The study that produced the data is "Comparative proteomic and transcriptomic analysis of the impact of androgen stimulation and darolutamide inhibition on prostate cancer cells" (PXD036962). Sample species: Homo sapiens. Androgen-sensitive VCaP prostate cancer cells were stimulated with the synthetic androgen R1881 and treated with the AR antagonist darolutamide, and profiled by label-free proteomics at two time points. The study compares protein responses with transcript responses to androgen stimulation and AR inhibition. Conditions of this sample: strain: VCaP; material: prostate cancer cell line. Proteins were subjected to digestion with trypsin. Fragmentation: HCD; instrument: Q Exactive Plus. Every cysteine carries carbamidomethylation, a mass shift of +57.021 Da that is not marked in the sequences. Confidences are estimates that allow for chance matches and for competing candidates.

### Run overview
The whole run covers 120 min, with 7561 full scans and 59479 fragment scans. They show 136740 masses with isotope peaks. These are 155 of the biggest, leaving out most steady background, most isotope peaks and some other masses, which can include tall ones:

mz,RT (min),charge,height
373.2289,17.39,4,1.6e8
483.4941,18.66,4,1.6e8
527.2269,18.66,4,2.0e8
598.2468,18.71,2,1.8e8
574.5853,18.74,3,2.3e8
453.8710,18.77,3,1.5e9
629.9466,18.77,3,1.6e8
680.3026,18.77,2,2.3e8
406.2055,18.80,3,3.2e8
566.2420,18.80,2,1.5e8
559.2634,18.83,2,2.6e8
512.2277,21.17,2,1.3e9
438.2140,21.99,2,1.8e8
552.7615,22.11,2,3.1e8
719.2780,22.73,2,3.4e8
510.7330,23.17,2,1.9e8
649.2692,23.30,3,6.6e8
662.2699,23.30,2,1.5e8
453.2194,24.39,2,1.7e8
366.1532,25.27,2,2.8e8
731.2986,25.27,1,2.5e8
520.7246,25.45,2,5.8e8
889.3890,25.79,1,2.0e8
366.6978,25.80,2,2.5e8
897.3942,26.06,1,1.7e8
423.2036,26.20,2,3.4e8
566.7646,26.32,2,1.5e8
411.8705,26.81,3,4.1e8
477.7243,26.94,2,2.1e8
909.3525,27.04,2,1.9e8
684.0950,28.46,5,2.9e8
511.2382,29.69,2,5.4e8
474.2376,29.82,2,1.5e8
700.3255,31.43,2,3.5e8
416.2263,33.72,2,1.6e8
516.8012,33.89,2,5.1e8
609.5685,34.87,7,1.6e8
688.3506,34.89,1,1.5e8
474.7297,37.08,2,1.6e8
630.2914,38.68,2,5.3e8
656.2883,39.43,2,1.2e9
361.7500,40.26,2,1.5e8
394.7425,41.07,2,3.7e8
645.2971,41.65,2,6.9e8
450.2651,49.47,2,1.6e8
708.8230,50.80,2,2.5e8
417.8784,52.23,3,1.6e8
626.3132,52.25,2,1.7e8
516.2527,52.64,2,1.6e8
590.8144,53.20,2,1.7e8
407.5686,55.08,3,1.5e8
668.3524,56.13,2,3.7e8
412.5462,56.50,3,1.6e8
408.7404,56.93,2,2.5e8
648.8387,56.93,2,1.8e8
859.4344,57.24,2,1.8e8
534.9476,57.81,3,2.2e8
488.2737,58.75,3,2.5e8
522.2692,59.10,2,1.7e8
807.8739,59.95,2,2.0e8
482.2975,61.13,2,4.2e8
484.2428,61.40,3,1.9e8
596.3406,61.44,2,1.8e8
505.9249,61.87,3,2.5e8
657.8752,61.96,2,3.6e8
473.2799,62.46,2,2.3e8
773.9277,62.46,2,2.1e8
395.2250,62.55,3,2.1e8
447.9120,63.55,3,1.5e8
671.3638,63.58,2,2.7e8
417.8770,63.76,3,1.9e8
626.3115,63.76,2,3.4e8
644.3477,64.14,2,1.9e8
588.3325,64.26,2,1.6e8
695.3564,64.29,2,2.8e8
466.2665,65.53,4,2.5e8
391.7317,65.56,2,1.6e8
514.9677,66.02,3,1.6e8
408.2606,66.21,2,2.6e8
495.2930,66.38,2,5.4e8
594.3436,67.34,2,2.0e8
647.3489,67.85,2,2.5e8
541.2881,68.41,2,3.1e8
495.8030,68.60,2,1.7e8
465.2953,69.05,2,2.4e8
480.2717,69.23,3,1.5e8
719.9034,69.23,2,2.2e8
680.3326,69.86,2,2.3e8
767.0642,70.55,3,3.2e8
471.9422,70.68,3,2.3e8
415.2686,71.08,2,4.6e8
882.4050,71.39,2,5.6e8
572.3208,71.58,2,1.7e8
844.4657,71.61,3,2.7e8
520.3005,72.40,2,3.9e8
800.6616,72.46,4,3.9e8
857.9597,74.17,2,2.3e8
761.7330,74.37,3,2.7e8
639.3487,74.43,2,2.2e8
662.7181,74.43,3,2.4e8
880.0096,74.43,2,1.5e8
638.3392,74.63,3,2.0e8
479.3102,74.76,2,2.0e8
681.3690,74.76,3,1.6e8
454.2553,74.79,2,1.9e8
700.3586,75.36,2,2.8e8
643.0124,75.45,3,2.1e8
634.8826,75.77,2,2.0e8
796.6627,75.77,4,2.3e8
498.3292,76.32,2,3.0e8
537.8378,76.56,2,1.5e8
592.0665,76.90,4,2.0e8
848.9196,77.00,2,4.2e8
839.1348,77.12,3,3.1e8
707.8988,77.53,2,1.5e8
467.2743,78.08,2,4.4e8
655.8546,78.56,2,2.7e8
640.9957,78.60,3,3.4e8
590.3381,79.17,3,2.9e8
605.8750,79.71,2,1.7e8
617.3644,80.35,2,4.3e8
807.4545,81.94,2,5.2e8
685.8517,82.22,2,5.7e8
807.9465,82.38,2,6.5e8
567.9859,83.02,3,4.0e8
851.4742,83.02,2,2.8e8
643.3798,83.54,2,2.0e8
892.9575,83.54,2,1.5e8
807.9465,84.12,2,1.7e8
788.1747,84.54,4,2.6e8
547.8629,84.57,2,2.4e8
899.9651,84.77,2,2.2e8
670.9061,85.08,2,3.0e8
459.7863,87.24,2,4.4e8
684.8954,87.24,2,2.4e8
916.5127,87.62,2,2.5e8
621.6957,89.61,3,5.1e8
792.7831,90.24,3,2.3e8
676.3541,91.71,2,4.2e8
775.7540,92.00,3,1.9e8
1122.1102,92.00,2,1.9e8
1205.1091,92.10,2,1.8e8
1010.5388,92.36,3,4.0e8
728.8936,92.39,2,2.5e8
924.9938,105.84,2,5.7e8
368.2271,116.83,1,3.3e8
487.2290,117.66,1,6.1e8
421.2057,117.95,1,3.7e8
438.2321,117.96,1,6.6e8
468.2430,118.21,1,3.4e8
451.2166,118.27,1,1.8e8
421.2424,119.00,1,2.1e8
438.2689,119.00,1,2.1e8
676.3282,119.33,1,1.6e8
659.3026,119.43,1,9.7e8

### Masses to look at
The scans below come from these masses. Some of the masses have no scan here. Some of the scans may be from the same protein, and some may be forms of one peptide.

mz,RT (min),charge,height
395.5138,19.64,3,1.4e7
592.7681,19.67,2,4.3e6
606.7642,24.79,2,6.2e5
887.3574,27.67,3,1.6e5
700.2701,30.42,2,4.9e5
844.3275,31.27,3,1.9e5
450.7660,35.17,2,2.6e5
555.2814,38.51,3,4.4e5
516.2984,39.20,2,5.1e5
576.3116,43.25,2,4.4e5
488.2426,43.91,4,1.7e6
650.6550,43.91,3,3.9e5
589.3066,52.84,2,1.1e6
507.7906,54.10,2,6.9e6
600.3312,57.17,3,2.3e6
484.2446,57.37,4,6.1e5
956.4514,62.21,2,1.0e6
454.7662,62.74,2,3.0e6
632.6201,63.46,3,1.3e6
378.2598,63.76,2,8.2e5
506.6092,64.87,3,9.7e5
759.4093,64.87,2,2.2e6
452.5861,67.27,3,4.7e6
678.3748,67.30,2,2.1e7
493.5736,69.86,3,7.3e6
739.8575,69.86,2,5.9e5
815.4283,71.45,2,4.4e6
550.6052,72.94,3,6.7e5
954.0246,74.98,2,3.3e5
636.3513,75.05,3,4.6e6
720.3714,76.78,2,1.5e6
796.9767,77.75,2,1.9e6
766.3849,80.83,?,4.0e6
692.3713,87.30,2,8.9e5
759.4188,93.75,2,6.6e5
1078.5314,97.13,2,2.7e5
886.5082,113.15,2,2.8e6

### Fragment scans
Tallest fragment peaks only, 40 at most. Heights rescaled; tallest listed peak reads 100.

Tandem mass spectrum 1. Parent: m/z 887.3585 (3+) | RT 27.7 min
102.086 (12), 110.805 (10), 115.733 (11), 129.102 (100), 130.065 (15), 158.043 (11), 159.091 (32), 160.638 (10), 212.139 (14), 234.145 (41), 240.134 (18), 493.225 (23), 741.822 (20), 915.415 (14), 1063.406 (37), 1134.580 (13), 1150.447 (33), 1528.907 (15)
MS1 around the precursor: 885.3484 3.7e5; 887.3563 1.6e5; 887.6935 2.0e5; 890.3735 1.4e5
Peptide: KM[Oxidation]ESEEDSNWEKSPDNEDSGDSK with an M+1 precursor
Assignment confidence: uncertain, 55%
Not ruled out: KMESEEDSNW[Oxidation]EKSPDNEDSGDSK with an M+1 precursor (outside chance, 5%); something unlisted (uncertain, 40%)
Protein: Golgi phosphoprotein 3-like (GOLPH3L, Q9H4A5), if the peptide is right
Peaks accounted for, taking the likeliest candidate:
y1-H2O 129.102
Imm-W 159.091
b2-CH4SO 212.139
y2 234.145
y5 493.225
y10 1063.406
y11 1150.447

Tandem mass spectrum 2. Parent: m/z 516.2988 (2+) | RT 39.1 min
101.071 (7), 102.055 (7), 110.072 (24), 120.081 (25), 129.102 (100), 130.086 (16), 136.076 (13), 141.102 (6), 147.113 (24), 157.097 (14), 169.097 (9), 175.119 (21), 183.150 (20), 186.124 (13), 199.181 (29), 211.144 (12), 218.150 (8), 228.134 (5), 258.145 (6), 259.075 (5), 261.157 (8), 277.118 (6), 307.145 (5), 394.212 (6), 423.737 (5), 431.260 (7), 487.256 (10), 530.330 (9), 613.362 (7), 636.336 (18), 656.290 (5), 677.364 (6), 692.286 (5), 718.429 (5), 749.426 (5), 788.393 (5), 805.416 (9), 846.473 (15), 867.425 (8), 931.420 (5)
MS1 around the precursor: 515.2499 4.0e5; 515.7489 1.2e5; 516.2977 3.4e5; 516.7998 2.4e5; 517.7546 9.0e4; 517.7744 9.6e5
Peptide: ILQM[Oxidation]VNVAK
Assignment confidence: secure, 99%
Not ruled out: none in contention
Protein: Sodium/bile acid cotransporter 5 (SLC10A5, Q5PT55)
Peaks accounted for:
Imm-Q 101.071
y1-H2O 129.102
y1-NH3 130.086
y1 147.113
a2 199.181
y2 218.150
y4 431.260
y5 530.330
y6-CH4SO 613.362
y6 677.364
y7-NH3 788.393
y7 805.416

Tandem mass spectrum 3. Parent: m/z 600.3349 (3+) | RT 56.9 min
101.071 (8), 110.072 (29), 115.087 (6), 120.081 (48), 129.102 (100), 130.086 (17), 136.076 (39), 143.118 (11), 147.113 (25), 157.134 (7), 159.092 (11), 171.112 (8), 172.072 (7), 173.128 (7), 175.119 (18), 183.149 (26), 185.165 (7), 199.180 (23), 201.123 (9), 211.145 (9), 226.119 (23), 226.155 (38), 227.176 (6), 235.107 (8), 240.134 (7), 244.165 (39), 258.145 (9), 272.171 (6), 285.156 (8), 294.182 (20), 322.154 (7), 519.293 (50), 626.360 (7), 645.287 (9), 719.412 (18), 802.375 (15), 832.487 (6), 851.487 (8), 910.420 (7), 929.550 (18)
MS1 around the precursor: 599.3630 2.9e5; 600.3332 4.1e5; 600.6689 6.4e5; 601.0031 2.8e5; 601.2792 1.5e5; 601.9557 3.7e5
Peptide: KNSWEPKPITVPQFK
Assignment confidence: secure, 99%
Not ruled out: none in contention
Protein: Protein DOP1B (DOP1B, Q9Y3R5)
Peaks accounted for:
Imm-Q 101.071
Imm-F 120.081
y1-H2O 129.102
y1-NH3 130.086
y1 147.113
Imm-W 159.092
b2-NH3 226.119
y2 294.182
y4 519.293
b5 645.287
y6 719.412
y7 832.487
y8 929.550

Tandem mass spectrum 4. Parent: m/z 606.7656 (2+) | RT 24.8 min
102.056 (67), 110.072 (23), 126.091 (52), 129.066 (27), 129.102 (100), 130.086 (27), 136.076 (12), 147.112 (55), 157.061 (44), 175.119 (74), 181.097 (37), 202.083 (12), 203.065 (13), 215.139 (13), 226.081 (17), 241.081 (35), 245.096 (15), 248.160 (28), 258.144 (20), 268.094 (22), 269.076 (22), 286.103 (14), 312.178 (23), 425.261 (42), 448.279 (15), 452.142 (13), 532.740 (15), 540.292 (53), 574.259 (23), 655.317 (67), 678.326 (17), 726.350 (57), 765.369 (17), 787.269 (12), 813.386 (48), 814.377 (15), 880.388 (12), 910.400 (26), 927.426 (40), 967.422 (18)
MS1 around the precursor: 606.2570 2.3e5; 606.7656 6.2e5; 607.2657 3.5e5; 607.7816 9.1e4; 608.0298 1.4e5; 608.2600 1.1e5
Peptide: [Formyl]-QENSADDLHR
Assignment confidence: favoured, 75%
Not ruled out: something unlisted (outside chance, 25%)
Protein: Protein DOP1B (DOP1B, Q9Y3R5), if the peptide is right
Peaks accounted for:
Imm-E 102.056
Imm-H 110.072
a1 129.066
b1 157.061
y1 175.119
int(NS) 202.083
b2-H2O 268.094
b2-NH3 269.076
b2 286.103
y2 312.178
y3 425.261
y4 540.292
y5 655.317
y6 726.350
y7 813.386
y8-NH3 910.400
y8 927.426

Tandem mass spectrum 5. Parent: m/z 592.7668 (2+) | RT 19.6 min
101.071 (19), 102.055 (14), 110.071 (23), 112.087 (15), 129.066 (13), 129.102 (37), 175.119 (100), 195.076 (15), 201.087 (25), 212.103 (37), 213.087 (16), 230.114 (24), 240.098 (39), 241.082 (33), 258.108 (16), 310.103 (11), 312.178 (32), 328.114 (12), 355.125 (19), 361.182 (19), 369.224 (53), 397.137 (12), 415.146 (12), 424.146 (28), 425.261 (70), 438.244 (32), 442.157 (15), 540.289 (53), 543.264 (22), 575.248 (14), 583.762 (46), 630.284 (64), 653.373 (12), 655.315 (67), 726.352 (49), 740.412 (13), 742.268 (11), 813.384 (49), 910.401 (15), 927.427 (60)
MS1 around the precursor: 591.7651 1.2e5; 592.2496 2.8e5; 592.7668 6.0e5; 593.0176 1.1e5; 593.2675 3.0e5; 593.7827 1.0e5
Peptide: QENSADDLHR
Assignment confidence: secure, 99%
Not ruled out: none in contention
Protein: Protein DOP1B (DOP1B, Q9Y3R5)
Peaks accounted for:
a1 101.071
Imm-E 102.055
Imm-H 110.071
Imm-R-NH3 112.087
y1 175.119
a2 230.114
b2-H2O 240.098
b2-NH3 241.082
b2 258.108
y2 312.178
b3-NH3 355.125
y3 425.261
b4-NH3 442.157
y4 540.289
precursor-H2O^2+ 583.762
y5 655.315
y6 726.352
b7-H2O 742.268
y7 813.384
y8-NH3 910.401
y8 927.427

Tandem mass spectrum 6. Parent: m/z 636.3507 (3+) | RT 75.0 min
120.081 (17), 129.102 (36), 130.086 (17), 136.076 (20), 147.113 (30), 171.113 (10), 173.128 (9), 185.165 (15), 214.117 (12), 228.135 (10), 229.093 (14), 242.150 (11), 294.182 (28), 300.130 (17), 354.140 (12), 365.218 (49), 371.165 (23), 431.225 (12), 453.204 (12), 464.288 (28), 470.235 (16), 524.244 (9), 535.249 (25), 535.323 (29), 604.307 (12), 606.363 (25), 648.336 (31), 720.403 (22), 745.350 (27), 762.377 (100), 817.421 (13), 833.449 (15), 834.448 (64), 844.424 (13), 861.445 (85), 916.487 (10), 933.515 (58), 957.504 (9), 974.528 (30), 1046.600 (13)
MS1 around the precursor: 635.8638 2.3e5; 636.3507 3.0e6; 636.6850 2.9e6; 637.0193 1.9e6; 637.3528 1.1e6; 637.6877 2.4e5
Peptide: KEYGGLNVLVNNAAVAFK
Assignment confidence: secure, 99%
Not ruled out: none in contention
Protein: Carbonyl reductase [NADPH] 3 (CBR3, O75828)
Peaks accounted for:
Imm-F 120.081
y1-H2O 129.102
y1-NH3 130.086
Imm-Y 136.076
y1 147.113
int(GL) 171.113
int(NV) 214.117
int(LN) 228.135
int(NN) 229.093
int(AAV) 242.150
y2 294.182
int(NNA) 300.130
y3 365.218
int(NNAA) 371.165
b8^2+ 431.225
y4 464.288
b5 535.249
y5 535.323
y6 606.363
b6 648.336
y7 720.403
b7-NH3 745.350
b7 762.377
y8-NH3 817.421
a8 833.449
y8 834.448
b8-NH3 844.424
b8 861.445
y9-NH3 916.487
y9 933.515
b9-NH3 957.504
b9 974.528
y10 1046.600

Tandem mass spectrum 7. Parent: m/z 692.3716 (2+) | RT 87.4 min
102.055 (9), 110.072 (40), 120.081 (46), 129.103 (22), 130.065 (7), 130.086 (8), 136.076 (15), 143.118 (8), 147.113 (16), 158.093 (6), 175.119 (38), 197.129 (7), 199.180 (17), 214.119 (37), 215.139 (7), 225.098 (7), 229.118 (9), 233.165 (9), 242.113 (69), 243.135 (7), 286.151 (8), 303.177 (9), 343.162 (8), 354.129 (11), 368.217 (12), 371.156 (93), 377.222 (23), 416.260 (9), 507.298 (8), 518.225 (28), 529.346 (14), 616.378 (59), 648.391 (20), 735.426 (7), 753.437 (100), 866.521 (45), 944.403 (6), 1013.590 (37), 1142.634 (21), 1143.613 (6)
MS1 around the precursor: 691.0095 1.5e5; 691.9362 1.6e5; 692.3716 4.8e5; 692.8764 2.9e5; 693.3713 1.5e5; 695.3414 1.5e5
Peptide: [Formyl]-NVEFIHSLLQR
Assignment confidence: probable, 90%
Not ruled out: none in contention
Protein: Protein DOP1B (DOP1B, Q9Y3R5)
Peaks accounted for:
Imm-E 102.055
Imm-H 110.072
Imm-F 120.081
y1-NH3 158.093
y1 175.119
a2 214.119
int(HS) 225.098
int(VE) 229.118
b2 242.113
y2-NH3 286.151
y2 303.177
a3 343.162
b3-NH3 354.129
y6-H2O^2+ 368.217
b3 371.156
y6^2+ 377.222
y3 416.260
y8^2+ 507.298
b4 518.225
y4 529.346
y5 616.378
y6-H2O 735.426
y6 753.437
y7 866.521
y8 1013.590
y9 1142.634

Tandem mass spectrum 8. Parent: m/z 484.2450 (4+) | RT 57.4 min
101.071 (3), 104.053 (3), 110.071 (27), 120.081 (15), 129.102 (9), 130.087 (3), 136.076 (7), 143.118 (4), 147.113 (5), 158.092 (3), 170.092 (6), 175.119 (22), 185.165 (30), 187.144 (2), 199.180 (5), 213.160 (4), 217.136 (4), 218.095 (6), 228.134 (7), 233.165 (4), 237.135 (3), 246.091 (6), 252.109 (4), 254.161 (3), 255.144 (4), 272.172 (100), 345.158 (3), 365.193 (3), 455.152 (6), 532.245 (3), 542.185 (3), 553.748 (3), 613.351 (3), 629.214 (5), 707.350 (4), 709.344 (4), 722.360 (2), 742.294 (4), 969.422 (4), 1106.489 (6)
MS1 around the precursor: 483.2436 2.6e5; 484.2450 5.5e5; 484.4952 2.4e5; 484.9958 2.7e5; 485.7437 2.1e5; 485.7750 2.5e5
Peptide: VINMVHNLLSSHDSDPR
Assignment confidence: uncertain, 60%
Not ruled out: something unlisted (uncertain, 40%)
Protein: Dedicator of cytokinesis protein 7 (DOCK7, Q96N67), if the peptide is right
Peaks accounted for:
Imm-M 104.053
Imm-H 110.071
y1-NH3 158.092
y1 175.119
a2 185.165
b2 213.160
int(NM-CO) 218.095
int(IN) 228.134
int(VH) 237.135
int(NM) 246.091
int(HN) 252.109
y2-H2O 254.161
y2-NH3 255.144
y2 272.172
int(NMV) 345.158
int(HNL) 365.193
int(HDSD) 455.152
b13-NH3^2+ 722.360

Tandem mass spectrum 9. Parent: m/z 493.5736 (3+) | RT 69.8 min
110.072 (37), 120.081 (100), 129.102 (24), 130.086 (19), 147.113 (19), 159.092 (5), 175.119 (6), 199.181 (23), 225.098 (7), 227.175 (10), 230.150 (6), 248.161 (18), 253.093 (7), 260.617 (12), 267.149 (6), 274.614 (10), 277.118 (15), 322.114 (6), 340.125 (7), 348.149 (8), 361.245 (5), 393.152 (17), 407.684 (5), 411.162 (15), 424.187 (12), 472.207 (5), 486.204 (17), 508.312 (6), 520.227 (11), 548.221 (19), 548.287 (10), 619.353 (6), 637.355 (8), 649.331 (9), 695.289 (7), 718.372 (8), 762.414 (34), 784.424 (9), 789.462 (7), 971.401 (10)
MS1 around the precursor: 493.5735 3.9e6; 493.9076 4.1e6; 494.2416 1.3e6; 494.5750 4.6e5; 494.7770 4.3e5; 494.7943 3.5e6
Peptide: [Formyl]-SHSAHFFEFLTK
Assignment confidence: probable, 90%
Not ruled out: none in contention
Protein: D-dopachrome decarboxylase (DDT, P30046) (or a close relative)
Peaks accounted for:
Imm-H 110.072
Imm-F 120.081
y1-H2O 129.102
y1-NH3 130.086
y1 147.113
a2 225.098
y2-H2O 230.150
y2 248.161
b2 253.093
b5^2+ 274.614
int(FE) 277.118
b3-H2O 322.114
b3 340.125
b6^2+ 348.149
y3 361.245
b4-H2O 393.152
b4 411.162
int(FFE) 424.187
b8^2+ 486.204
y4 508.312
a5 520.227
b5 548.221
y5 637.355
b6 695.289
y6 784.424
b8 971.401

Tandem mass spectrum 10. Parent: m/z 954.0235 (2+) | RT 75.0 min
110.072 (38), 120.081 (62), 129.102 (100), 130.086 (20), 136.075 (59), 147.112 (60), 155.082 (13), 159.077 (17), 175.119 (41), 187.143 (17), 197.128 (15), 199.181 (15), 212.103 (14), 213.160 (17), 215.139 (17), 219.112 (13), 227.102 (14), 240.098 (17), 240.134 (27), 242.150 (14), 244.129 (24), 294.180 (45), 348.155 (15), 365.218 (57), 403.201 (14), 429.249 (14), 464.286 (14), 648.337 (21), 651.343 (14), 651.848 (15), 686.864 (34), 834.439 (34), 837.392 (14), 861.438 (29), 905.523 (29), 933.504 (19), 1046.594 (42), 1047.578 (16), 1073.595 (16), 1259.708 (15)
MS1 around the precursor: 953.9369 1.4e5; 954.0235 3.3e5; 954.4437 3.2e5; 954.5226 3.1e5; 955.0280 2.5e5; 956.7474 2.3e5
The same neutral mass as scan 6, at another charge and at about the same time. Recurring here: scan 6's b8, y1, y2, y3, y4, y8, y9 and y10.
Peptide: KEYGGLNVLVNNAAVAFK
Assignment confidence: secure, 99%
Not ruled out: none in contention
Protein: Carbonyl reductase [NADPH] 3 (CBR3, O75828)
Peaks accounted for:
Imm-F 120.081
y1-H2O 129.102
y1-NH3 130.086
Imm-Y 136.075
y1 147.112
int(VL) 213.160
int(AF) 219.112
b2-H2O 240.134
int(AAV) 242.150
y2 294.180
y3 365.218
b3-H2O 403.201
y4 464.286
b6 648.337
b12^2+ 651.343
b12^2+ isotope 651.848
b13^2+ 686.864
y8 834.439
b8 861.438
y9 933.504
y10 1046.594
b10 1073.595
y12 1259.708

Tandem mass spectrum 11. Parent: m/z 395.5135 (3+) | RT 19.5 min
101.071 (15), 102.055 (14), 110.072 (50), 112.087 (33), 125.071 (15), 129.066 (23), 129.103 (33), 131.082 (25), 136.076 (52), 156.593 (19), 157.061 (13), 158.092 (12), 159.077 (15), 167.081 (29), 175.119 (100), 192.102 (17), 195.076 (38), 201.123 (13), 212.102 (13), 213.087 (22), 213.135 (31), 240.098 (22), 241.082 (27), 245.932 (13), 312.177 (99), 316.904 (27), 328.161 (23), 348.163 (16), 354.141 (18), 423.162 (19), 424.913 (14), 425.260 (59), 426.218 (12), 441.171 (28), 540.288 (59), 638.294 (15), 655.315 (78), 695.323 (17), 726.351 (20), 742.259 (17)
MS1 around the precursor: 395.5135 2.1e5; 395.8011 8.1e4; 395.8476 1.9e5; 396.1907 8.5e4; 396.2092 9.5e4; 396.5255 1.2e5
Same neutral mass as scan 5, in a different charge state and at about the same time. Recurring here: that scan's y1, y2, y3, y4, y5 and y6.
Peptide: QENSADDLHR
Assignment confidence: secure, 99%
Not ruled out: none in contention
Protein: Protein DOP1B (DOP1B, Q9Y3R5)
Peaks accounted for:
a1 101.071
Imm-E 102.055
Imm-H 110.072
Imm-R-NH3 112.087
int(SA-CO) 131.082
y2^2+ 156.593
y1-NH3 158.092
int(SA) 159.077
y1 175.119
y3^2+ 213.135
b2-H2O 240.098
b2-NH3 241.082
y2 312.177
y5^2+ 328.161
b3-H2O 354.141
y3 425.260
b4-H2O 441.171
y4 540.288
y5-NH3 638.294
y5 655.315
y6 726.351
b7-H2O 742.259

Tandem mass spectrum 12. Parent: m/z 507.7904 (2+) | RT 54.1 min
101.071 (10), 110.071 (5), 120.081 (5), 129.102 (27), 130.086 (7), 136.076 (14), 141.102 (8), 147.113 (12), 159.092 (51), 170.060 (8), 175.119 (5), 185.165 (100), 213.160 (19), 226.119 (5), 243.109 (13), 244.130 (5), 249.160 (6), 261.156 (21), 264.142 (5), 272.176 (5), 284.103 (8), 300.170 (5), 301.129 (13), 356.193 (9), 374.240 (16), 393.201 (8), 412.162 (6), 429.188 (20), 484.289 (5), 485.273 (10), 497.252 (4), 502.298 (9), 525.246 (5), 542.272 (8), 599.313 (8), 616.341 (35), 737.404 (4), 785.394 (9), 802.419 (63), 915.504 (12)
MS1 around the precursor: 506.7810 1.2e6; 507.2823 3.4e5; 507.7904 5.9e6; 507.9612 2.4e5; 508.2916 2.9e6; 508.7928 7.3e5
Peptide: VLWNQLNK
Assignment confidence: secure, 99%
Not ruled out: none in contention
Protein: Protein DOP1B (DOP1B, Q9Y3R5)
Peaks accounted for:
Imm-Q 101.071
y1-H2O 129.102
y1-NH3 130.086
y1 147.113
Imm-W 159.092
a2 185.165
b2 213.160
int(NQ) 243.109
y2-NH3 244.130
y2 261.156
int(LW-CO) 272.176
int(LW) 300.170
int(WN) 301.129
int(NQL) 356.193
y3 374.240
y6-NH3^2+ 393.201
int(WNQ) 429.188
y4-H2O 484.289
y4-NH3 485.273
y4 502.298
int(LWNQ) 542.272
y5-NH3 599.313
y5 616.341
b6-NH3 737.404
y6-NH3 785.394
y6 802.419
y7 915.504

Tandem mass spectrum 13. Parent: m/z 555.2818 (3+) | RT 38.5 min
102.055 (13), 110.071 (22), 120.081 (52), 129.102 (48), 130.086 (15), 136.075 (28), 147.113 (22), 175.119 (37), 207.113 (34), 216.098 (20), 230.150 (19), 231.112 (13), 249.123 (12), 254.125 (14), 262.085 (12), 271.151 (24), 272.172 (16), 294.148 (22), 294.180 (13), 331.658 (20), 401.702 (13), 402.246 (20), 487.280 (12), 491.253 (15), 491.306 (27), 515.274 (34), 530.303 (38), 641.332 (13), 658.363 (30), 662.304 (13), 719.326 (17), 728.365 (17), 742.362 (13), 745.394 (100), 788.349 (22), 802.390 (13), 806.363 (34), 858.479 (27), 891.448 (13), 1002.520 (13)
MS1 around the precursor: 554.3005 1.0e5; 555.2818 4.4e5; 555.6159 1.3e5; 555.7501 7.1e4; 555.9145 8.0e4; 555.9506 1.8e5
Peptide: NRPFM[Oxidation]GSISQQNIR
Assignment confidence: secure, 99%
Not ruled out: none in contention
Protein: PIH1 domain-containing protein 1 (PIH1D1, Q9NWS0)
Peaks accounted for:
Imm-F 120.081
y1 175.119
int(SQ) 216.098
b2-NH3 254.125
b2 271.151
b5^2+ 331.658
y3 402.246
a4 487.280
b4 515.274
y4 530.303
y5-NH3 641.332
y5 658.363
b5 662.304
b6 719.326
y6-NH3 728.365
b7-CH4SO 742.362
y6 745.394
b7-H2O 788.349
b7 806.363
y7 858.479

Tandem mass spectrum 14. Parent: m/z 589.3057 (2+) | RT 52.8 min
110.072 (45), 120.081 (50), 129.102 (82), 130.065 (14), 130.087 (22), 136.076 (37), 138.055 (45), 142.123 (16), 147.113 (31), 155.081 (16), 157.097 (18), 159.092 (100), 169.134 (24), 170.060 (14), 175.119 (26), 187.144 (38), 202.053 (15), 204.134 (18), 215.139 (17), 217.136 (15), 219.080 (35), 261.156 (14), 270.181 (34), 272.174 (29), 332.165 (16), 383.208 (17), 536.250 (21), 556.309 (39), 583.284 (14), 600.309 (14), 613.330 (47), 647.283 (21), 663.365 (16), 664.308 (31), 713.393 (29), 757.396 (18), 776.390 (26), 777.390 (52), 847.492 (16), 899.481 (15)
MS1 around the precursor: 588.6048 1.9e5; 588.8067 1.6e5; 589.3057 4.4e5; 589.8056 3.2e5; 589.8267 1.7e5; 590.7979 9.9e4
Peptide: LTWLQNM[Oxidation]AGK
Assignment confidence: secure, 99%
Not ruled out: none in contention
Protein: Dedicator of cytokinesis protein 7 (DOCK7, Q96N67) (or a close relative)
Peaks accounted for:
y1-H2O 129.102
y1-NH3 130.087
y1 147.113
Imm-W 159.092
a2 187.144
y2 204.134
b2 215.139
b3-H2O 383.208
y5 536.250
y6-CH4SO 600.309
y6-NH3 647.283
y6 664.308
y7-CH4SO 713.393
y7 777.390

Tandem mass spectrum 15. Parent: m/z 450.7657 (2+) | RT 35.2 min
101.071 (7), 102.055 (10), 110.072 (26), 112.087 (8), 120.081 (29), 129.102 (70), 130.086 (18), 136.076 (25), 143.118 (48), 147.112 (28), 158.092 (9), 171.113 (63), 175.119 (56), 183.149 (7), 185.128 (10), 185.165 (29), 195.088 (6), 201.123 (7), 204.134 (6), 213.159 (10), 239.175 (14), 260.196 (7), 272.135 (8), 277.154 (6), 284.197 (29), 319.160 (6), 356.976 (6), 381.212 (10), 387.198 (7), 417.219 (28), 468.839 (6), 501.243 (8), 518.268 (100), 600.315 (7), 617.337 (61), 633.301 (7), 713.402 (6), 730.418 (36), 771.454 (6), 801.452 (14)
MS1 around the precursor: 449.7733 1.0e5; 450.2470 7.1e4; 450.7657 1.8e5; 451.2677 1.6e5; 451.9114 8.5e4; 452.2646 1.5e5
Peptide: VALVTGANR
Assignment confidence: secure, 99%
Not ruled out: none in contention
Protein: Carbonyl reductase [NADPH] 3 (CBR3, O75828)
Peaks accounted for:
Imm-R-NH3 112.087
a2 143.118
y1-NH3 158.092
b2 171.113
y1 175.119
int(AL) 185.128
int(LV-CO) 185.165
int(VT) 201.123
int(LV) 213.159
y2-NH3 272.135
b3 284.197
y4 417.219
y5-NH3 501.243
y5 518.268
y6-NH3 600.315
y6 617.337
y7 730.418
y8 801.452

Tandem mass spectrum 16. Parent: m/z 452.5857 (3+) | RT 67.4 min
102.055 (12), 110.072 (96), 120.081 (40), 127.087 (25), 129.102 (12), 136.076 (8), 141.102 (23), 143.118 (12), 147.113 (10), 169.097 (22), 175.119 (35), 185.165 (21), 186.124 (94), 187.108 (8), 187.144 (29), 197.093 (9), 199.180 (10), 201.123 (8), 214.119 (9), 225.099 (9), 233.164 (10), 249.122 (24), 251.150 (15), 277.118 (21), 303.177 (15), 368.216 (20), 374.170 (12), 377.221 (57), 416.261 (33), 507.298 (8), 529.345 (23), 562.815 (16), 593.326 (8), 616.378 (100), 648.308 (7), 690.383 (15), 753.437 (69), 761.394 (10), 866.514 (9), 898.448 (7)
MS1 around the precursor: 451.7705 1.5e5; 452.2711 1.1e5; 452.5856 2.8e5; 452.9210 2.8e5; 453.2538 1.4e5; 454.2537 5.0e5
Relative to scan 7, the neutral mass is about 27.99 Da lighter. Recurring here: scan 7's y2, y3, y4, y5, y6, y6^2+, y7 and y8^2+. Shifted by that mass: that scan's b2 to 214.119.
Peptide: NVEFIHSLLQR
Assignment confidence: secure, 99%
Not ruled out: none in contention
Protein: Protein DOP1B (DOP1B, Q9Y3R5)
Peaks accounted for:
Imm-E 102.055
Imm-H 110.072
Imm-F 120.081
y1 175.119
a2 186.124
b2-NH3 197.093
int(SL) 201.123
b2 214.119
int(HS) 225.099
int(EF-CO) 249.122
int(IH) 251.150
int(EF) 277.118
y2 303.177
y6-H2O^2+ 368.216
y6^2+ 377.221
y3 416.261
y8^2+ 507.298
y4 529.345
y9-H2O^2+ 562.815
y5 616.378
y6 753.437
y7 866.514

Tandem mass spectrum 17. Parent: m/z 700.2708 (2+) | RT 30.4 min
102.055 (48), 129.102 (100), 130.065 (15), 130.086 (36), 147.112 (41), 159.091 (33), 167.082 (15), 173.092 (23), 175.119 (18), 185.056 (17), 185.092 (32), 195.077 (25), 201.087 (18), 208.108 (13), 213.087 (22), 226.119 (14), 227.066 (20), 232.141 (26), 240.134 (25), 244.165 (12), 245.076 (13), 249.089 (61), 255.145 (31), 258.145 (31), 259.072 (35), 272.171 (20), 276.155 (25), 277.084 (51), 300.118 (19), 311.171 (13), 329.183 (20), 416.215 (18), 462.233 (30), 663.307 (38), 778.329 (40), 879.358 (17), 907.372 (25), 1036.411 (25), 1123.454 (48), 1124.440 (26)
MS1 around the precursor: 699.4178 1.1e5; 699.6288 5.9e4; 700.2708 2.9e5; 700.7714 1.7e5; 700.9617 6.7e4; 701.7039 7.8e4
Peptide: M[Oxidation]ESEEDSNWEK
Assignment confidence: secure, 99%
Not ruled out: none in contention
Protein: Golgi phosphoprotein 3-like (GOLPH3L, Q9H4A5)
Peaks accounted for:
Imm-E 102.055
y1-H2O 129.102
y1-NH3 130.086
y1 147.112
Imm-W 159.091
b2-CH4SO 213.087
int(ED-H2O) 227.066
int(ED) 245.076
a2 249.089
y2-H2O 258.145
b2-H2O 259.072
y2 276.155
b2 277.084
b3-CH4SO 300.118
y3 462.233
y5 663.307
y6 778.329
y7 907.372
y8 1036.411
y9 1123.454

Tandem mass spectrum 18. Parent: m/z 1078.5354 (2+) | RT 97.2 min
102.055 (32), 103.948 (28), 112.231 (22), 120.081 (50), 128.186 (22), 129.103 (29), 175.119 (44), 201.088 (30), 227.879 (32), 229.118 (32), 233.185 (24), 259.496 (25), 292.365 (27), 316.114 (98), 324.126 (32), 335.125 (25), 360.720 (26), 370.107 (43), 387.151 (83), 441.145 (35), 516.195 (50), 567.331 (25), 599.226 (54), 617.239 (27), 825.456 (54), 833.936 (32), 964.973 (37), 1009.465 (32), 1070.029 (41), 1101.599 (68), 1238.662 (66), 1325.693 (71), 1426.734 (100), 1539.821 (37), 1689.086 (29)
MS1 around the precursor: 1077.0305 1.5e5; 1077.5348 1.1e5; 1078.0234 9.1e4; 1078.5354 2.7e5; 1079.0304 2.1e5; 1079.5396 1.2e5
Peptide: [Formyl]-TGEAETITSHYLFALGVYR
Assignment confidence: probable, 90%
Not ruled out: none in contention
Protein: ER lumen protein-retaining receptor 1 (KDELR1, P24390)
Peaks accounted for:
a1 102.055
Imm-F 120.081
y1 175.119
int(EA) 201.088
b3 316.114
b4 387.151
b5 516.195
b6-H2O 599.226
b6 617.239
y7 825.456
precursor-NH3^2+ 1070.029
y9 1101.599
y10 1238.662
y11 1325.693
y12 1426.734
y13 1539.821

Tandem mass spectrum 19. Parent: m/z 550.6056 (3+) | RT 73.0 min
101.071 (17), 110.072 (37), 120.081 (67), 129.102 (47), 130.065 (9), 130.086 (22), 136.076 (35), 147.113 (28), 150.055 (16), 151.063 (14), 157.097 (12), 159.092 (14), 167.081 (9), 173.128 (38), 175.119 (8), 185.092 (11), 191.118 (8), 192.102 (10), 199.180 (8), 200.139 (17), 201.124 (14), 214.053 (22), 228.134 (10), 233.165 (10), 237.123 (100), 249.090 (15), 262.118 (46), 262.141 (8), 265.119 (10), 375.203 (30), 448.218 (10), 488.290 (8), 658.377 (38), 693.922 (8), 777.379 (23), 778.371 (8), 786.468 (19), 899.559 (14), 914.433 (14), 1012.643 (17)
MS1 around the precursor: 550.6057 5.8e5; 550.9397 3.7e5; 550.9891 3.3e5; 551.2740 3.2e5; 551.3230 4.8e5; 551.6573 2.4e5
Peptide: TM[Oxidation]LFNIHSLEWDK
Assignment confidence: secure, 99%
Not ruled out: none in contention
Protein: Glycerol kinase 2 (GK2, Q14410) (or a close relative)
Peaks accounted for:
Imm-H 110.072
Imm-F 120.081
y1-H2O 129.102
y1-NH3 130.086
y1 147.113
Imm-W 159.092
b2-CH4SO 185.092
b2 249.090
y2 262.141
int(LFN) 375.203
y3 448.218
int(LFNI) 488.290
y6 777.379
y7 914.433

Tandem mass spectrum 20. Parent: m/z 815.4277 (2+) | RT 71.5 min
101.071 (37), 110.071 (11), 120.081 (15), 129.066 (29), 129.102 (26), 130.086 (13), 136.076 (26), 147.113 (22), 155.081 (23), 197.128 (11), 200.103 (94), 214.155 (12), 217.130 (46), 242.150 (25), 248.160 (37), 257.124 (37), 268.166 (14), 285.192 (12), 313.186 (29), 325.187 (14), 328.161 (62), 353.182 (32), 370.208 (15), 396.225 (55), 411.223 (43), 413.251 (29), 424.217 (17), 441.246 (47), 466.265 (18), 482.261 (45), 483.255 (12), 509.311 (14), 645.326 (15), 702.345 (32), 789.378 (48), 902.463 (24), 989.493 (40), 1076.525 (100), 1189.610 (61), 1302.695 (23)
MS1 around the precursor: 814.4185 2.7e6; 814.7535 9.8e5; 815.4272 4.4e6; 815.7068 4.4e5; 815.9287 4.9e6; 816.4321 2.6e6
Peptide: AGAQLLSSLSGYAYTK
Assignment confidence: secure, 99%
Not ruled out: none in contention
Protein: Protein DOP1B (DOP1B, Q9Y3R5)
Peaks accounted for:
a2 101.071
b2 129.066
y1-H2O 129.102
y1-NH3 130.086
Imm-Y 136.076
y1 147.113
b3 200.103
int(QL-CO) 214.155
int(QL) 242.150
y2 248.160
int(GAQ) 257.124
int(AQL) 313.186
b4 328.161
int(GAQL) 370.208
y3 411.223
a5 413.251
b5-NH3 424.217
b5 441.246
y4 482.261
y5 645.326
y6 702.345
y7 789.378
y8 902.463
y9 989.493
y10 1076.525
y11 1189.610
y12 1302.695

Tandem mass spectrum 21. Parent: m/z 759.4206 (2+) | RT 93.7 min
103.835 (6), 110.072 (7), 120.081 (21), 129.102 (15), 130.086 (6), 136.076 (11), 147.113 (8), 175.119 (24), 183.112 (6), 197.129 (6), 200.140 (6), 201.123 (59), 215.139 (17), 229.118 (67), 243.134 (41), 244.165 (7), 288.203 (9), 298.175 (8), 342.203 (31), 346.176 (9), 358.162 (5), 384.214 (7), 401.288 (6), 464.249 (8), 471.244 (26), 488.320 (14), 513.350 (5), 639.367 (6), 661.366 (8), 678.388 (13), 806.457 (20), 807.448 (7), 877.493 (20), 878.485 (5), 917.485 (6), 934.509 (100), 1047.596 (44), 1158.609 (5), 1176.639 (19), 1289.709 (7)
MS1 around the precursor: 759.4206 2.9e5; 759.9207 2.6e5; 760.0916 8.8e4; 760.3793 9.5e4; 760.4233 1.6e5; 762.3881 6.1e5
Peptide: DILEIGAQW[Trp->Kynurenin]SILR
Assignment confidence: probable, 90%
Not ruled out: none in contention
Protein: 26S proteasome non-ATPase regulatory subunit 8 (PSMD8, P48556)
Peaks accounted for:
y1 175.119
a2 201.123
int(LE-CO) 215.139
b2 229.118
int(LE) 243.134
y2 288.203
b3 342.203
y3 401.288
b4 471.244
y4 488.320
y5-NH3 661.366
y5 678.388
y6 806.457
y7 877.493
y8-NH3 917.485
y8 934.509
y9 1047.596
y10 1176.639

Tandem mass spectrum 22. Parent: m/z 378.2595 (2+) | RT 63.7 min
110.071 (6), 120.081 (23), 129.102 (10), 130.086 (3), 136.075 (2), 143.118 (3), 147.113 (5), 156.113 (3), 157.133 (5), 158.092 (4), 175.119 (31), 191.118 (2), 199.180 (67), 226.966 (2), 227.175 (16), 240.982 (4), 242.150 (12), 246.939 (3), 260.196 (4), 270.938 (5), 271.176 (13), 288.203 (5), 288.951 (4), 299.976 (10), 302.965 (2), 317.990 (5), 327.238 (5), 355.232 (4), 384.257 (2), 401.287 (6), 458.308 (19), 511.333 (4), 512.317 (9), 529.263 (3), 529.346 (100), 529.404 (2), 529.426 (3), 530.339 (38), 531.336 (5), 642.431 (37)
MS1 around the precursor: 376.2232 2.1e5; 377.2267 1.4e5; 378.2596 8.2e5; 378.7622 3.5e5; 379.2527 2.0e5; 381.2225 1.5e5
Peptide: IIAGLIR
Assignment confidence: probable, 90%
Not ruled out: ILAGLLR (outside chance, 10%)
Protein: Proteasome activator complex subunit 4 (PSME4, Q14997) (or a close relative)
Peaks accounted for, taking the likeliest candidate:
y1-NH3 158.092
y1 175.119
a2 199.180
b2 227.175
int(IAG) 242.150
y2-NH3 271.176
y2 288.203
a4 327.238
b4 355.232
y3-NH3 384.257
y3 401.287
y4 458.308
y5-NH3 512.317
y5 529.346
y6 642.431

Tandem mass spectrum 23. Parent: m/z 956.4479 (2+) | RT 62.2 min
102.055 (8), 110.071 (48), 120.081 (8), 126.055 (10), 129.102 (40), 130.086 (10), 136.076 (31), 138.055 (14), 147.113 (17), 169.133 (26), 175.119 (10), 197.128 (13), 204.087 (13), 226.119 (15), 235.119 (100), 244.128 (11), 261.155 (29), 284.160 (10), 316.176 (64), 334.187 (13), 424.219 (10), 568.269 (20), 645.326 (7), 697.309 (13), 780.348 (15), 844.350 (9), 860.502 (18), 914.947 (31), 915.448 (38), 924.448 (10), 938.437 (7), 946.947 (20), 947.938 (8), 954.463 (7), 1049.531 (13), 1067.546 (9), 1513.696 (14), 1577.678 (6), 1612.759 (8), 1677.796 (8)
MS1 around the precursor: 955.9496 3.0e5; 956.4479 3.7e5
Peptide: HPVSLEQYLM[Oxidation]EGSYNK with an M+1 precursor
Assignment confidence: probable, 90%
Not ruled out: none in contention
Protein: 26S proteasome non-ATPase regulatory subunit 8 (PSMD8, P48556)
Peaks accounted for:
Imm-E 102.055
Imm-H 110.071
y1-H2O 129.102
y1-NH3 130.086
Imm-Y 136.076
y1 147.113
int(PV-CO) 169.133
int(PV) 197.128
b2 235.119
y2-NH3 244.128
y2 261.155
int(PVS) 284.160
b3-H2O 316.176
b3 334.187
y3 424.219
y5 568.269
y6 697.309
y13-H2O^2+ 780.348
y7 844.350
precursor-H2O^2+ 946.947
b8 954.463
b9-H2O 1049.531
b9 1067.546

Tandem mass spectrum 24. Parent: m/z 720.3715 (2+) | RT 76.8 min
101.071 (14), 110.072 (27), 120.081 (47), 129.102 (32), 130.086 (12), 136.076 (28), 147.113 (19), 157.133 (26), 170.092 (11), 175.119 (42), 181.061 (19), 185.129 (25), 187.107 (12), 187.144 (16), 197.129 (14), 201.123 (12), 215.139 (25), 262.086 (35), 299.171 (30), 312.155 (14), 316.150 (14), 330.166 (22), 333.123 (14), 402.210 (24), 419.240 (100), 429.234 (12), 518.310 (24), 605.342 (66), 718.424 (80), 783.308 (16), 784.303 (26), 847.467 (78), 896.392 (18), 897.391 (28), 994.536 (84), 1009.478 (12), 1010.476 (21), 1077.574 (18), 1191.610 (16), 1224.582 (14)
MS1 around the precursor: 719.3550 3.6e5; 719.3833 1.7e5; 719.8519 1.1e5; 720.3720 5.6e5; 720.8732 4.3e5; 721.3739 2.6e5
Peptide: IANM[Oxidation]FELSVPFR
Assignment confidence: secure, 99%
Not ruled out: none in contention
Protein: Dedicator of cytokinesis protein 7 (DOCK7, Q96N67)
Peaks accounted for:
Imm-F 120.081
a2 157.133
y1 175.119
b2 185.129
int(SV) 187.107
int(VP) 197.129
int(LS) 201.123
int(NM[Oxidation]) 262.086
b3 299.171
int(ELS-H2O) 312.155
int(ELS) 330.166
int(ANM[Oxidation]) 333.123
y3-NH3 402.210
y3 419.240
int(ELSV) 429.234
y4 518.310
y5 605.342
y6 718.424
y7 847.467
y8 994.536
y9-CH4SO 1077.574
y10-CH4SO 1191.610

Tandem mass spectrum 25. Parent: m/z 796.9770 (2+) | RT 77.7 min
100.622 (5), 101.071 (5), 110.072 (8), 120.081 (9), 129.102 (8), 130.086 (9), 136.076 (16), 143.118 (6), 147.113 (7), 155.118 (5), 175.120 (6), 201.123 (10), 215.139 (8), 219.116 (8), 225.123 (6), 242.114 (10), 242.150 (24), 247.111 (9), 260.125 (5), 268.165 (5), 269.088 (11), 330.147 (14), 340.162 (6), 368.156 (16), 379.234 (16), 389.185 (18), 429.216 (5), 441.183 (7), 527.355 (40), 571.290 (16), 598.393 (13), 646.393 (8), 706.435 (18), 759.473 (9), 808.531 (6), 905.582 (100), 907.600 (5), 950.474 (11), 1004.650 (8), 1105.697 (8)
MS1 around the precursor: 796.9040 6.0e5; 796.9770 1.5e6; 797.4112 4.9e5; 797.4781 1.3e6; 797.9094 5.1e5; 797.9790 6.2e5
Peptide: LQM[Oxidation]VTVPPIAPGILK
Assignment confidence: secure, 99%
Not ruled out: none in contention
Protein: Protein DOP1B (DOP1B, Q9Y3R5)
Peaks accounted for:
Imm-Q 101.071
y1-H2O 129.102
y1-NH3 130.086
y1 147.113
int(VT) 201.123
int(M[Oxidation]V-CO) 219.116
b2-NH3 225.123
b2 242.150
int(M[Oxidation]V) 247.111
int(PGI) 268.165
int(PPIA) 379.234
b3 389.185
y5 527.355
b5-H2O 571.290
y6 598.393
y8 808.531
y9 905.582
y10 1004.650
y11 1105.697

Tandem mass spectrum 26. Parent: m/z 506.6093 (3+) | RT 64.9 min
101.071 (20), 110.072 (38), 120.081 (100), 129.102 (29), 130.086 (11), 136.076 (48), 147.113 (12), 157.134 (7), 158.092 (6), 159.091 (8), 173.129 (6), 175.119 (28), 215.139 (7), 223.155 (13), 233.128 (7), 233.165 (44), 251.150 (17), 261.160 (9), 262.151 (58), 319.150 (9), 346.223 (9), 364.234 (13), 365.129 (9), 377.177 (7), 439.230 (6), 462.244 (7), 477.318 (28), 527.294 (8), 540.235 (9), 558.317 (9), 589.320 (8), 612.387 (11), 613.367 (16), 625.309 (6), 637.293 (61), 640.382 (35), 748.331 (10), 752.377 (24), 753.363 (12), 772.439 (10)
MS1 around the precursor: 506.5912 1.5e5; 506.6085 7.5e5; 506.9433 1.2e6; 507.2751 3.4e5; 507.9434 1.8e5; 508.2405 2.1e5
Peptide: HILLYLQPYDSR
Assignment confidence: secure, 99%
Not ruled out: none in contention
Protein: Protein DOP1B (DOP1B, Q9Y3R5)
Peaks accounted for:
Imm-Q 101.071
Imm-H 110.072
Imm-Y 136.076
y1-NH3 158.092
y1 175.119
a2 223.155
b2 251.150
y2 262.151
y5^2+ 319.150
b3-H2O 346.223
b3 364.234
y3 377.177
b4 477.318
y4 540.235
a5 612.387
y5 637.293
b5 640.382
y6-NH3 748.331

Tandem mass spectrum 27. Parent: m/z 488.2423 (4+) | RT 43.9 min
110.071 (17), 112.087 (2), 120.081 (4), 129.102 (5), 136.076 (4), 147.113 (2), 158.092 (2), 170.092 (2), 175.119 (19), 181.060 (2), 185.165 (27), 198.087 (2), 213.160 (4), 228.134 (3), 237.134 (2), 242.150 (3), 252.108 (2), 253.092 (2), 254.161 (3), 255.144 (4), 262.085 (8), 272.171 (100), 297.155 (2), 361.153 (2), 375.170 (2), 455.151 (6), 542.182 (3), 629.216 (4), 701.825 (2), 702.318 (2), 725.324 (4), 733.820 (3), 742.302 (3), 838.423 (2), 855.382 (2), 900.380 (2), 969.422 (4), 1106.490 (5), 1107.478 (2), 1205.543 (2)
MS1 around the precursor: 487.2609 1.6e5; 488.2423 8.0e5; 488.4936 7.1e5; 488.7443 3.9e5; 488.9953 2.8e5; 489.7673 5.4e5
Peptide: VINM[Oxidation]VHNLLSSHDSDPR
Assignment confidence: probable, 90%
Not ruled out: none in contention
Protein: Dedicator of cytokinesis protein 7 (DOCK7, Q96N67)
Peaks accounted for:
Imm-H 110.071
Imm-R-NH3 112.087
y1-NH3 158.092
y1 175.119
a2 185.165
b2 213.160
int(IN) 228.134
int(VH) 237.134
int(HN) 252.108
int(HD) 253.092
y2-H2O 254.161
y2-NH3 255.144
int(NM[Oxidation]) 262.085
y2 272.171
int(NM[Oxidation]V) 361.153
int(INM[Oxidation]) 375.170
int(HDSD) 455.151
y8 900.380

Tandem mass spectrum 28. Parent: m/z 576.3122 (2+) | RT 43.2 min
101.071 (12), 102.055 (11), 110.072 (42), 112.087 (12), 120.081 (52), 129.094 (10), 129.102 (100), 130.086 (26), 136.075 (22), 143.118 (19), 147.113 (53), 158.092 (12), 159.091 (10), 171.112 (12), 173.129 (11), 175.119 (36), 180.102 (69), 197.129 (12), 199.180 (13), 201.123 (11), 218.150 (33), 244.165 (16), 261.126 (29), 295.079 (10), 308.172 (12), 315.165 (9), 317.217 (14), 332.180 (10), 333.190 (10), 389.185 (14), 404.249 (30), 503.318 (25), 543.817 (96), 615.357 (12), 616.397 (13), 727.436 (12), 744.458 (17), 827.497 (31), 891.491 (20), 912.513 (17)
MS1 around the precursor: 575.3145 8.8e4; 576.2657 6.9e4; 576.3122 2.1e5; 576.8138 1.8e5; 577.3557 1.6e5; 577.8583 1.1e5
Peptide: IM[Oxidation]M[Oxidation]QLVSVAK
Assignment confidence: secure, 99%
Not ruled out: none in contention
Protein: Protein DOP1B (DOP1B, Q9Y3R5)
Peaks accounted for:
Imm-Q 101.071
y1-H2O 129.102
y1-NH3 130.086
y1 147.113
b2-CH4SO 197.129
y2-NH3 201.123
y2 218.150
b2 261.126
y3 317.217
int(M[Oxidation]QL) 389.185
y4 404.249
y5 503.318
y6 616.397
y7-NH3 727.436
y7 744.458
y8-CH4SO 827.497
y8 891.491

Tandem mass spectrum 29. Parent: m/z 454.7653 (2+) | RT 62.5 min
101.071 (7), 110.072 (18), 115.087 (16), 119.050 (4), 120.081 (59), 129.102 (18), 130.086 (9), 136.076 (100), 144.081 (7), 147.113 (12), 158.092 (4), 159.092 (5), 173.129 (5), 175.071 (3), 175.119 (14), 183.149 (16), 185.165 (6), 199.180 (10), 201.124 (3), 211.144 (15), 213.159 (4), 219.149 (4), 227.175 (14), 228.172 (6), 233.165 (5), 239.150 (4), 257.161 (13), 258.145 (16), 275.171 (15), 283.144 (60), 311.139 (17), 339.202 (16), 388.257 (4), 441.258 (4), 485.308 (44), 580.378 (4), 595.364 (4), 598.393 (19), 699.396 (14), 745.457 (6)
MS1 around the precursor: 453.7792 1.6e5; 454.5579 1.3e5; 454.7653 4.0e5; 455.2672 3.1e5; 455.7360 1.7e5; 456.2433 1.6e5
Peptide: YFLPLQK
Assignment confidence: secure, 99%
Not ruled out: none in contention
Protein: Protein DOP1B (DOP1B, Q9Y3R5)
Peaks accounted for:
Imm-Q 101.071
Imm-F 120.081
y1-H2O 129.102
y1-NH3 130.086
Imm-Y 136.076
y1 147.113
int(LP-CO) 183.149
int(LP) 211.144
y2-H2O 257.161
y2-NH3 258.145
y2 275.171
a2 283.144
b2 311.139
int(PLQ) 339.202
y3 388.257
y4 485.308
y5 598.393
y6 745.457

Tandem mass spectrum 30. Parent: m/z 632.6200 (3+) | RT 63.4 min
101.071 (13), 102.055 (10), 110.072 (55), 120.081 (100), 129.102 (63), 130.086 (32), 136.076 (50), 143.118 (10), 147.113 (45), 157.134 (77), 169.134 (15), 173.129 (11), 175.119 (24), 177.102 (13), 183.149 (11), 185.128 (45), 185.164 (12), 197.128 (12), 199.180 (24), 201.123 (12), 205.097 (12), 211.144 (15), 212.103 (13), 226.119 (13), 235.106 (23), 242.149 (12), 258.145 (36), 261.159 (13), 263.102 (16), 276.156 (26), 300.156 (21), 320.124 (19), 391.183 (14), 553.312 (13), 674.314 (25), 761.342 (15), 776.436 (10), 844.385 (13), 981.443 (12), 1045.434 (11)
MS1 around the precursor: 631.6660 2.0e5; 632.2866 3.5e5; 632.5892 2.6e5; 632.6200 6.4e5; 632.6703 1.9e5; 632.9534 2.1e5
Peptide: LADFGFAQHM[Oxidation]SPWDEK with an M+1 precursor
Assignment confidence: secure, 99%
Not ruled out: none in contention
Protein: Serine/threonine-protein kinase ULK3 (ULK3, Q6PHR2)
Peaks accounted for:
Imm-Q 101.071
Imm-E 102.055
Imm-H 110.072
Imm-F 120.081
y1-H2O 129.102
y1-NH3 130.086
y1 147.113
a2 157.134
int(FG-CO) 177.102
b2 185.128
int(FG) 205.097
int(DF-CO) 235.106
y2-H2O 258.145
int(DF) 263.102
y2 276.156
b3 300.156
int(DFG) 320.124
y3 391.183
y5 674.314
y6 761.342
y7-CH4SO 844.385
y8-CH4SO 981.443
y8 1045.434

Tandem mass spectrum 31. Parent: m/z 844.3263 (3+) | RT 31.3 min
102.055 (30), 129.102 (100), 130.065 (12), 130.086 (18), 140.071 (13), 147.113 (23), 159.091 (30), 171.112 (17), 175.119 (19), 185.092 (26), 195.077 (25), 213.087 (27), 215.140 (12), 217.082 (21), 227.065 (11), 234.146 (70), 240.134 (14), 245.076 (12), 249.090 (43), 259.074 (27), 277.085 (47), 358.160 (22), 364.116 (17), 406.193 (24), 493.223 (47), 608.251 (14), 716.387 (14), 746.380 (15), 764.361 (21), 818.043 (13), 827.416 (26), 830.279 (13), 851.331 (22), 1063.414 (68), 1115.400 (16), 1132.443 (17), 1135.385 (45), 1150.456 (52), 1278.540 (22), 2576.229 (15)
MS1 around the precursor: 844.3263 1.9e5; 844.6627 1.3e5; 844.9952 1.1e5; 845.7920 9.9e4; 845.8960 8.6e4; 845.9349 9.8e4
Peptide: M[Oxidation]ESEEDSNWEKSPDNEDSGDSK
Assignment confidence: secure, 99%
Not ruled out: none in contention
Protein: Golgi phosphoprotein 3-like (GOLPH3L, Q9H4A5)
Peaks accounted for:
Imm-E 102.055
y1-H2O 129.102
y1-NH3 130.086
y1 147.113
Imm-W 159.091
int(SP) 185.092
b2-CH4SO 213.087
int(ES) 217.082
int(ED-H2O) 227.065
y2 234.146
int(ED) 245.076
a2 249.090
b2-H2O 259.074
b2 277.085
b3 364.116
y4 406.193
y5 493.223
y6 608.251
y8 851.331
y10 1063.414
y11-H2O 1132.443
y11 1150.456
y12 1278.540

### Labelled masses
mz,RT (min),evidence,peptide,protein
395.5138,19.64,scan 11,QENSADDLHR,DOP1B
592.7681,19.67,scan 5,QENSADDLHR,DOP1B
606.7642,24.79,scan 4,[Formyl]-QENSADDLHR (uncertain),"DOP1B, if the peptide is right"
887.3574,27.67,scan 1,KM[Oxidation]ESEEDSNWEKSPDNEDSGDSK with an M+1 precursor (uncertain),"GOLPH3L, if the peptide is right"
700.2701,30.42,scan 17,M[Oxidation]ESEEDSNWEK,GOLPH3L
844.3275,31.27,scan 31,M[Oxidation]ESEEDSNWEKSPDNEDSGDSK,GOLPH3L
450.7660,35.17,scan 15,VALVTGANR,CBR3
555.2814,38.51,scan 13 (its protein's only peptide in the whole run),NRPFM[Oxidation]GSISQQNIR,PIH1D1 (rests on one peptide)
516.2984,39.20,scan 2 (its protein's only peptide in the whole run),ILQM[Oxidation]VNVAK,SLC10A5 (rests on one peptide)
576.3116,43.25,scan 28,IM[Oxidation]M[Oxidation]QLVSVAK,DOP1B
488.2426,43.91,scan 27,VINM[Oxidation]VHNLLSSHDSDPR,DOCK7
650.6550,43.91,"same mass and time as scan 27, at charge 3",VINM[Oxidation]VHNLLSSHDSDPR,DOCK7
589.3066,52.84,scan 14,LTWLQNM[Oxidation]AGK,DOCK7 (or a close relative)
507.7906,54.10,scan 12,VLWNQLNK,DOP1B
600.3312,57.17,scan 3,KNSWEPKPITVPQFK,DOP1B
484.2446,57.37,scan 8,VINMVHNLLSSHDSDPR (uncertain),"DOCK7, if the peptide is right"
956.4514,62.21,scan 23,HPVSLEQYLM[Oxidation]EGSYNK with an M+1 precursor,PSMD8
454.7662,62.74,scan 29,YFLPLQK,DOP1B
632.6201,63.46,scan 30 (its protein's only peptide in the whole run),LADFGFAQHM[Oxidation]SPWDEK with an M+1 precursor,ULK3 (rests on one peptide)
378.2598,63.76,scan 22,IIAGLIR,PSME4 (or a close relative)
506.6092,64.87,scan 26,HILLYLQPYDSR,DOP1B
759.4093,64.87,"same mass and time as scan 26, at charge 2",HILLYLQPYDSR,DOP1B
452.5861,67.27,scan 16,NVEFIHSLLQR,DOP1B
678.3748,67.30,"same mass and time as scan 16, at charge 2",NVEFIHSLLQR,DOP1B
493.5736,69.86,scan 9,[Formyl]-SHSAHFFEFLTK,DDT (or a close relative)
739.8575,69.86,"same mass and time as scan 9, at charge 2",[Formyl]-SHSAHFFEFLTK,DDT (or a close relative)
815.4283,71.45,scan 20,AGAQLLSSLSGYAYTK,DOP1B
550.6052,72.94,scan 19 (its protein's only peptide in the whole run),TM[Oxidation]LFNIHSLEWDK,GK2 (or a close relative) (rests on one peptide)
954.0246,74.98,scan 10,KEYGGLNVLVNNAAVAFK,CBR3
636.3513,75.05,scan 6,KEYGGLNVLVNNAAVAFK,CBR3
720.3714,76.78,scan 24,IANM[Oxidation]FELSVPFR,DOCK7
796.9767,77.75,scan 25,LQM[Oxidation]VTVPPIAPGILK,DOP1B
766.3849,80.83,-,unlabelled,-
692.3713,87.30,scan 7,[Formyl]-NVEFIHSLLQR,DOP1B
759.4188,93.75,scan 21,DILEIGAQW[Trp->Kynurenin]SILR,PSMD8
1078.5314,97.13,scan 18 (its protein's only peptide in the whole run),[Formyl]-TGEAETITSHYLFALGVYR,KDELR1 (rests on one peptide)
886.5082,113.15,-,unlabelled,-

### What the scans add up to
- Scans 3, 5, 7, 11, 12, 16, 20, 25, 26, 28 and 29: 9 peptides of Protein DOP1B (DOP1B, Q9Y3R5). These scans cover residues 132-138, 679-693, 850-864, 879-886, 1018-1027, 1227-1238, 1355-1364, 1370-1380 and 1950-1965 of its 2298 residues. Scan 4 may belong here too.
- Scans 6, 10 and 15: 2 peptides of Carbonyl reductase [NADPH] 3 (CBR3, O75828). These scans cover residues 7-15 and 79-96 of its 277 residues.
- Scans 14, 24 and 27: 3 peptides of Dedicator of cytokinesis protein 7 (DOCK7, Q96N67). These scans cover residues 1170-1181, 1212-1228 and 1688-1697 of its 2140 residues. 1 of the peptides could also come from a close relative. Scan 8 may belong here too.
- Scans 17 and 31: 2 peptides of Golgi phosphoprotein 3-like (GOLPH3L, Q9H4A5). These scans cover residues 21-42 of its 285 residues. Scan 1 may belong here too.
- Scans 21 and 23: 2 peptides of 26S proteasome non-ATPase regulatory subunit 8 (PSMD8, P48556). These scans cover residues 146-158 and 228-243 of its 350 residues.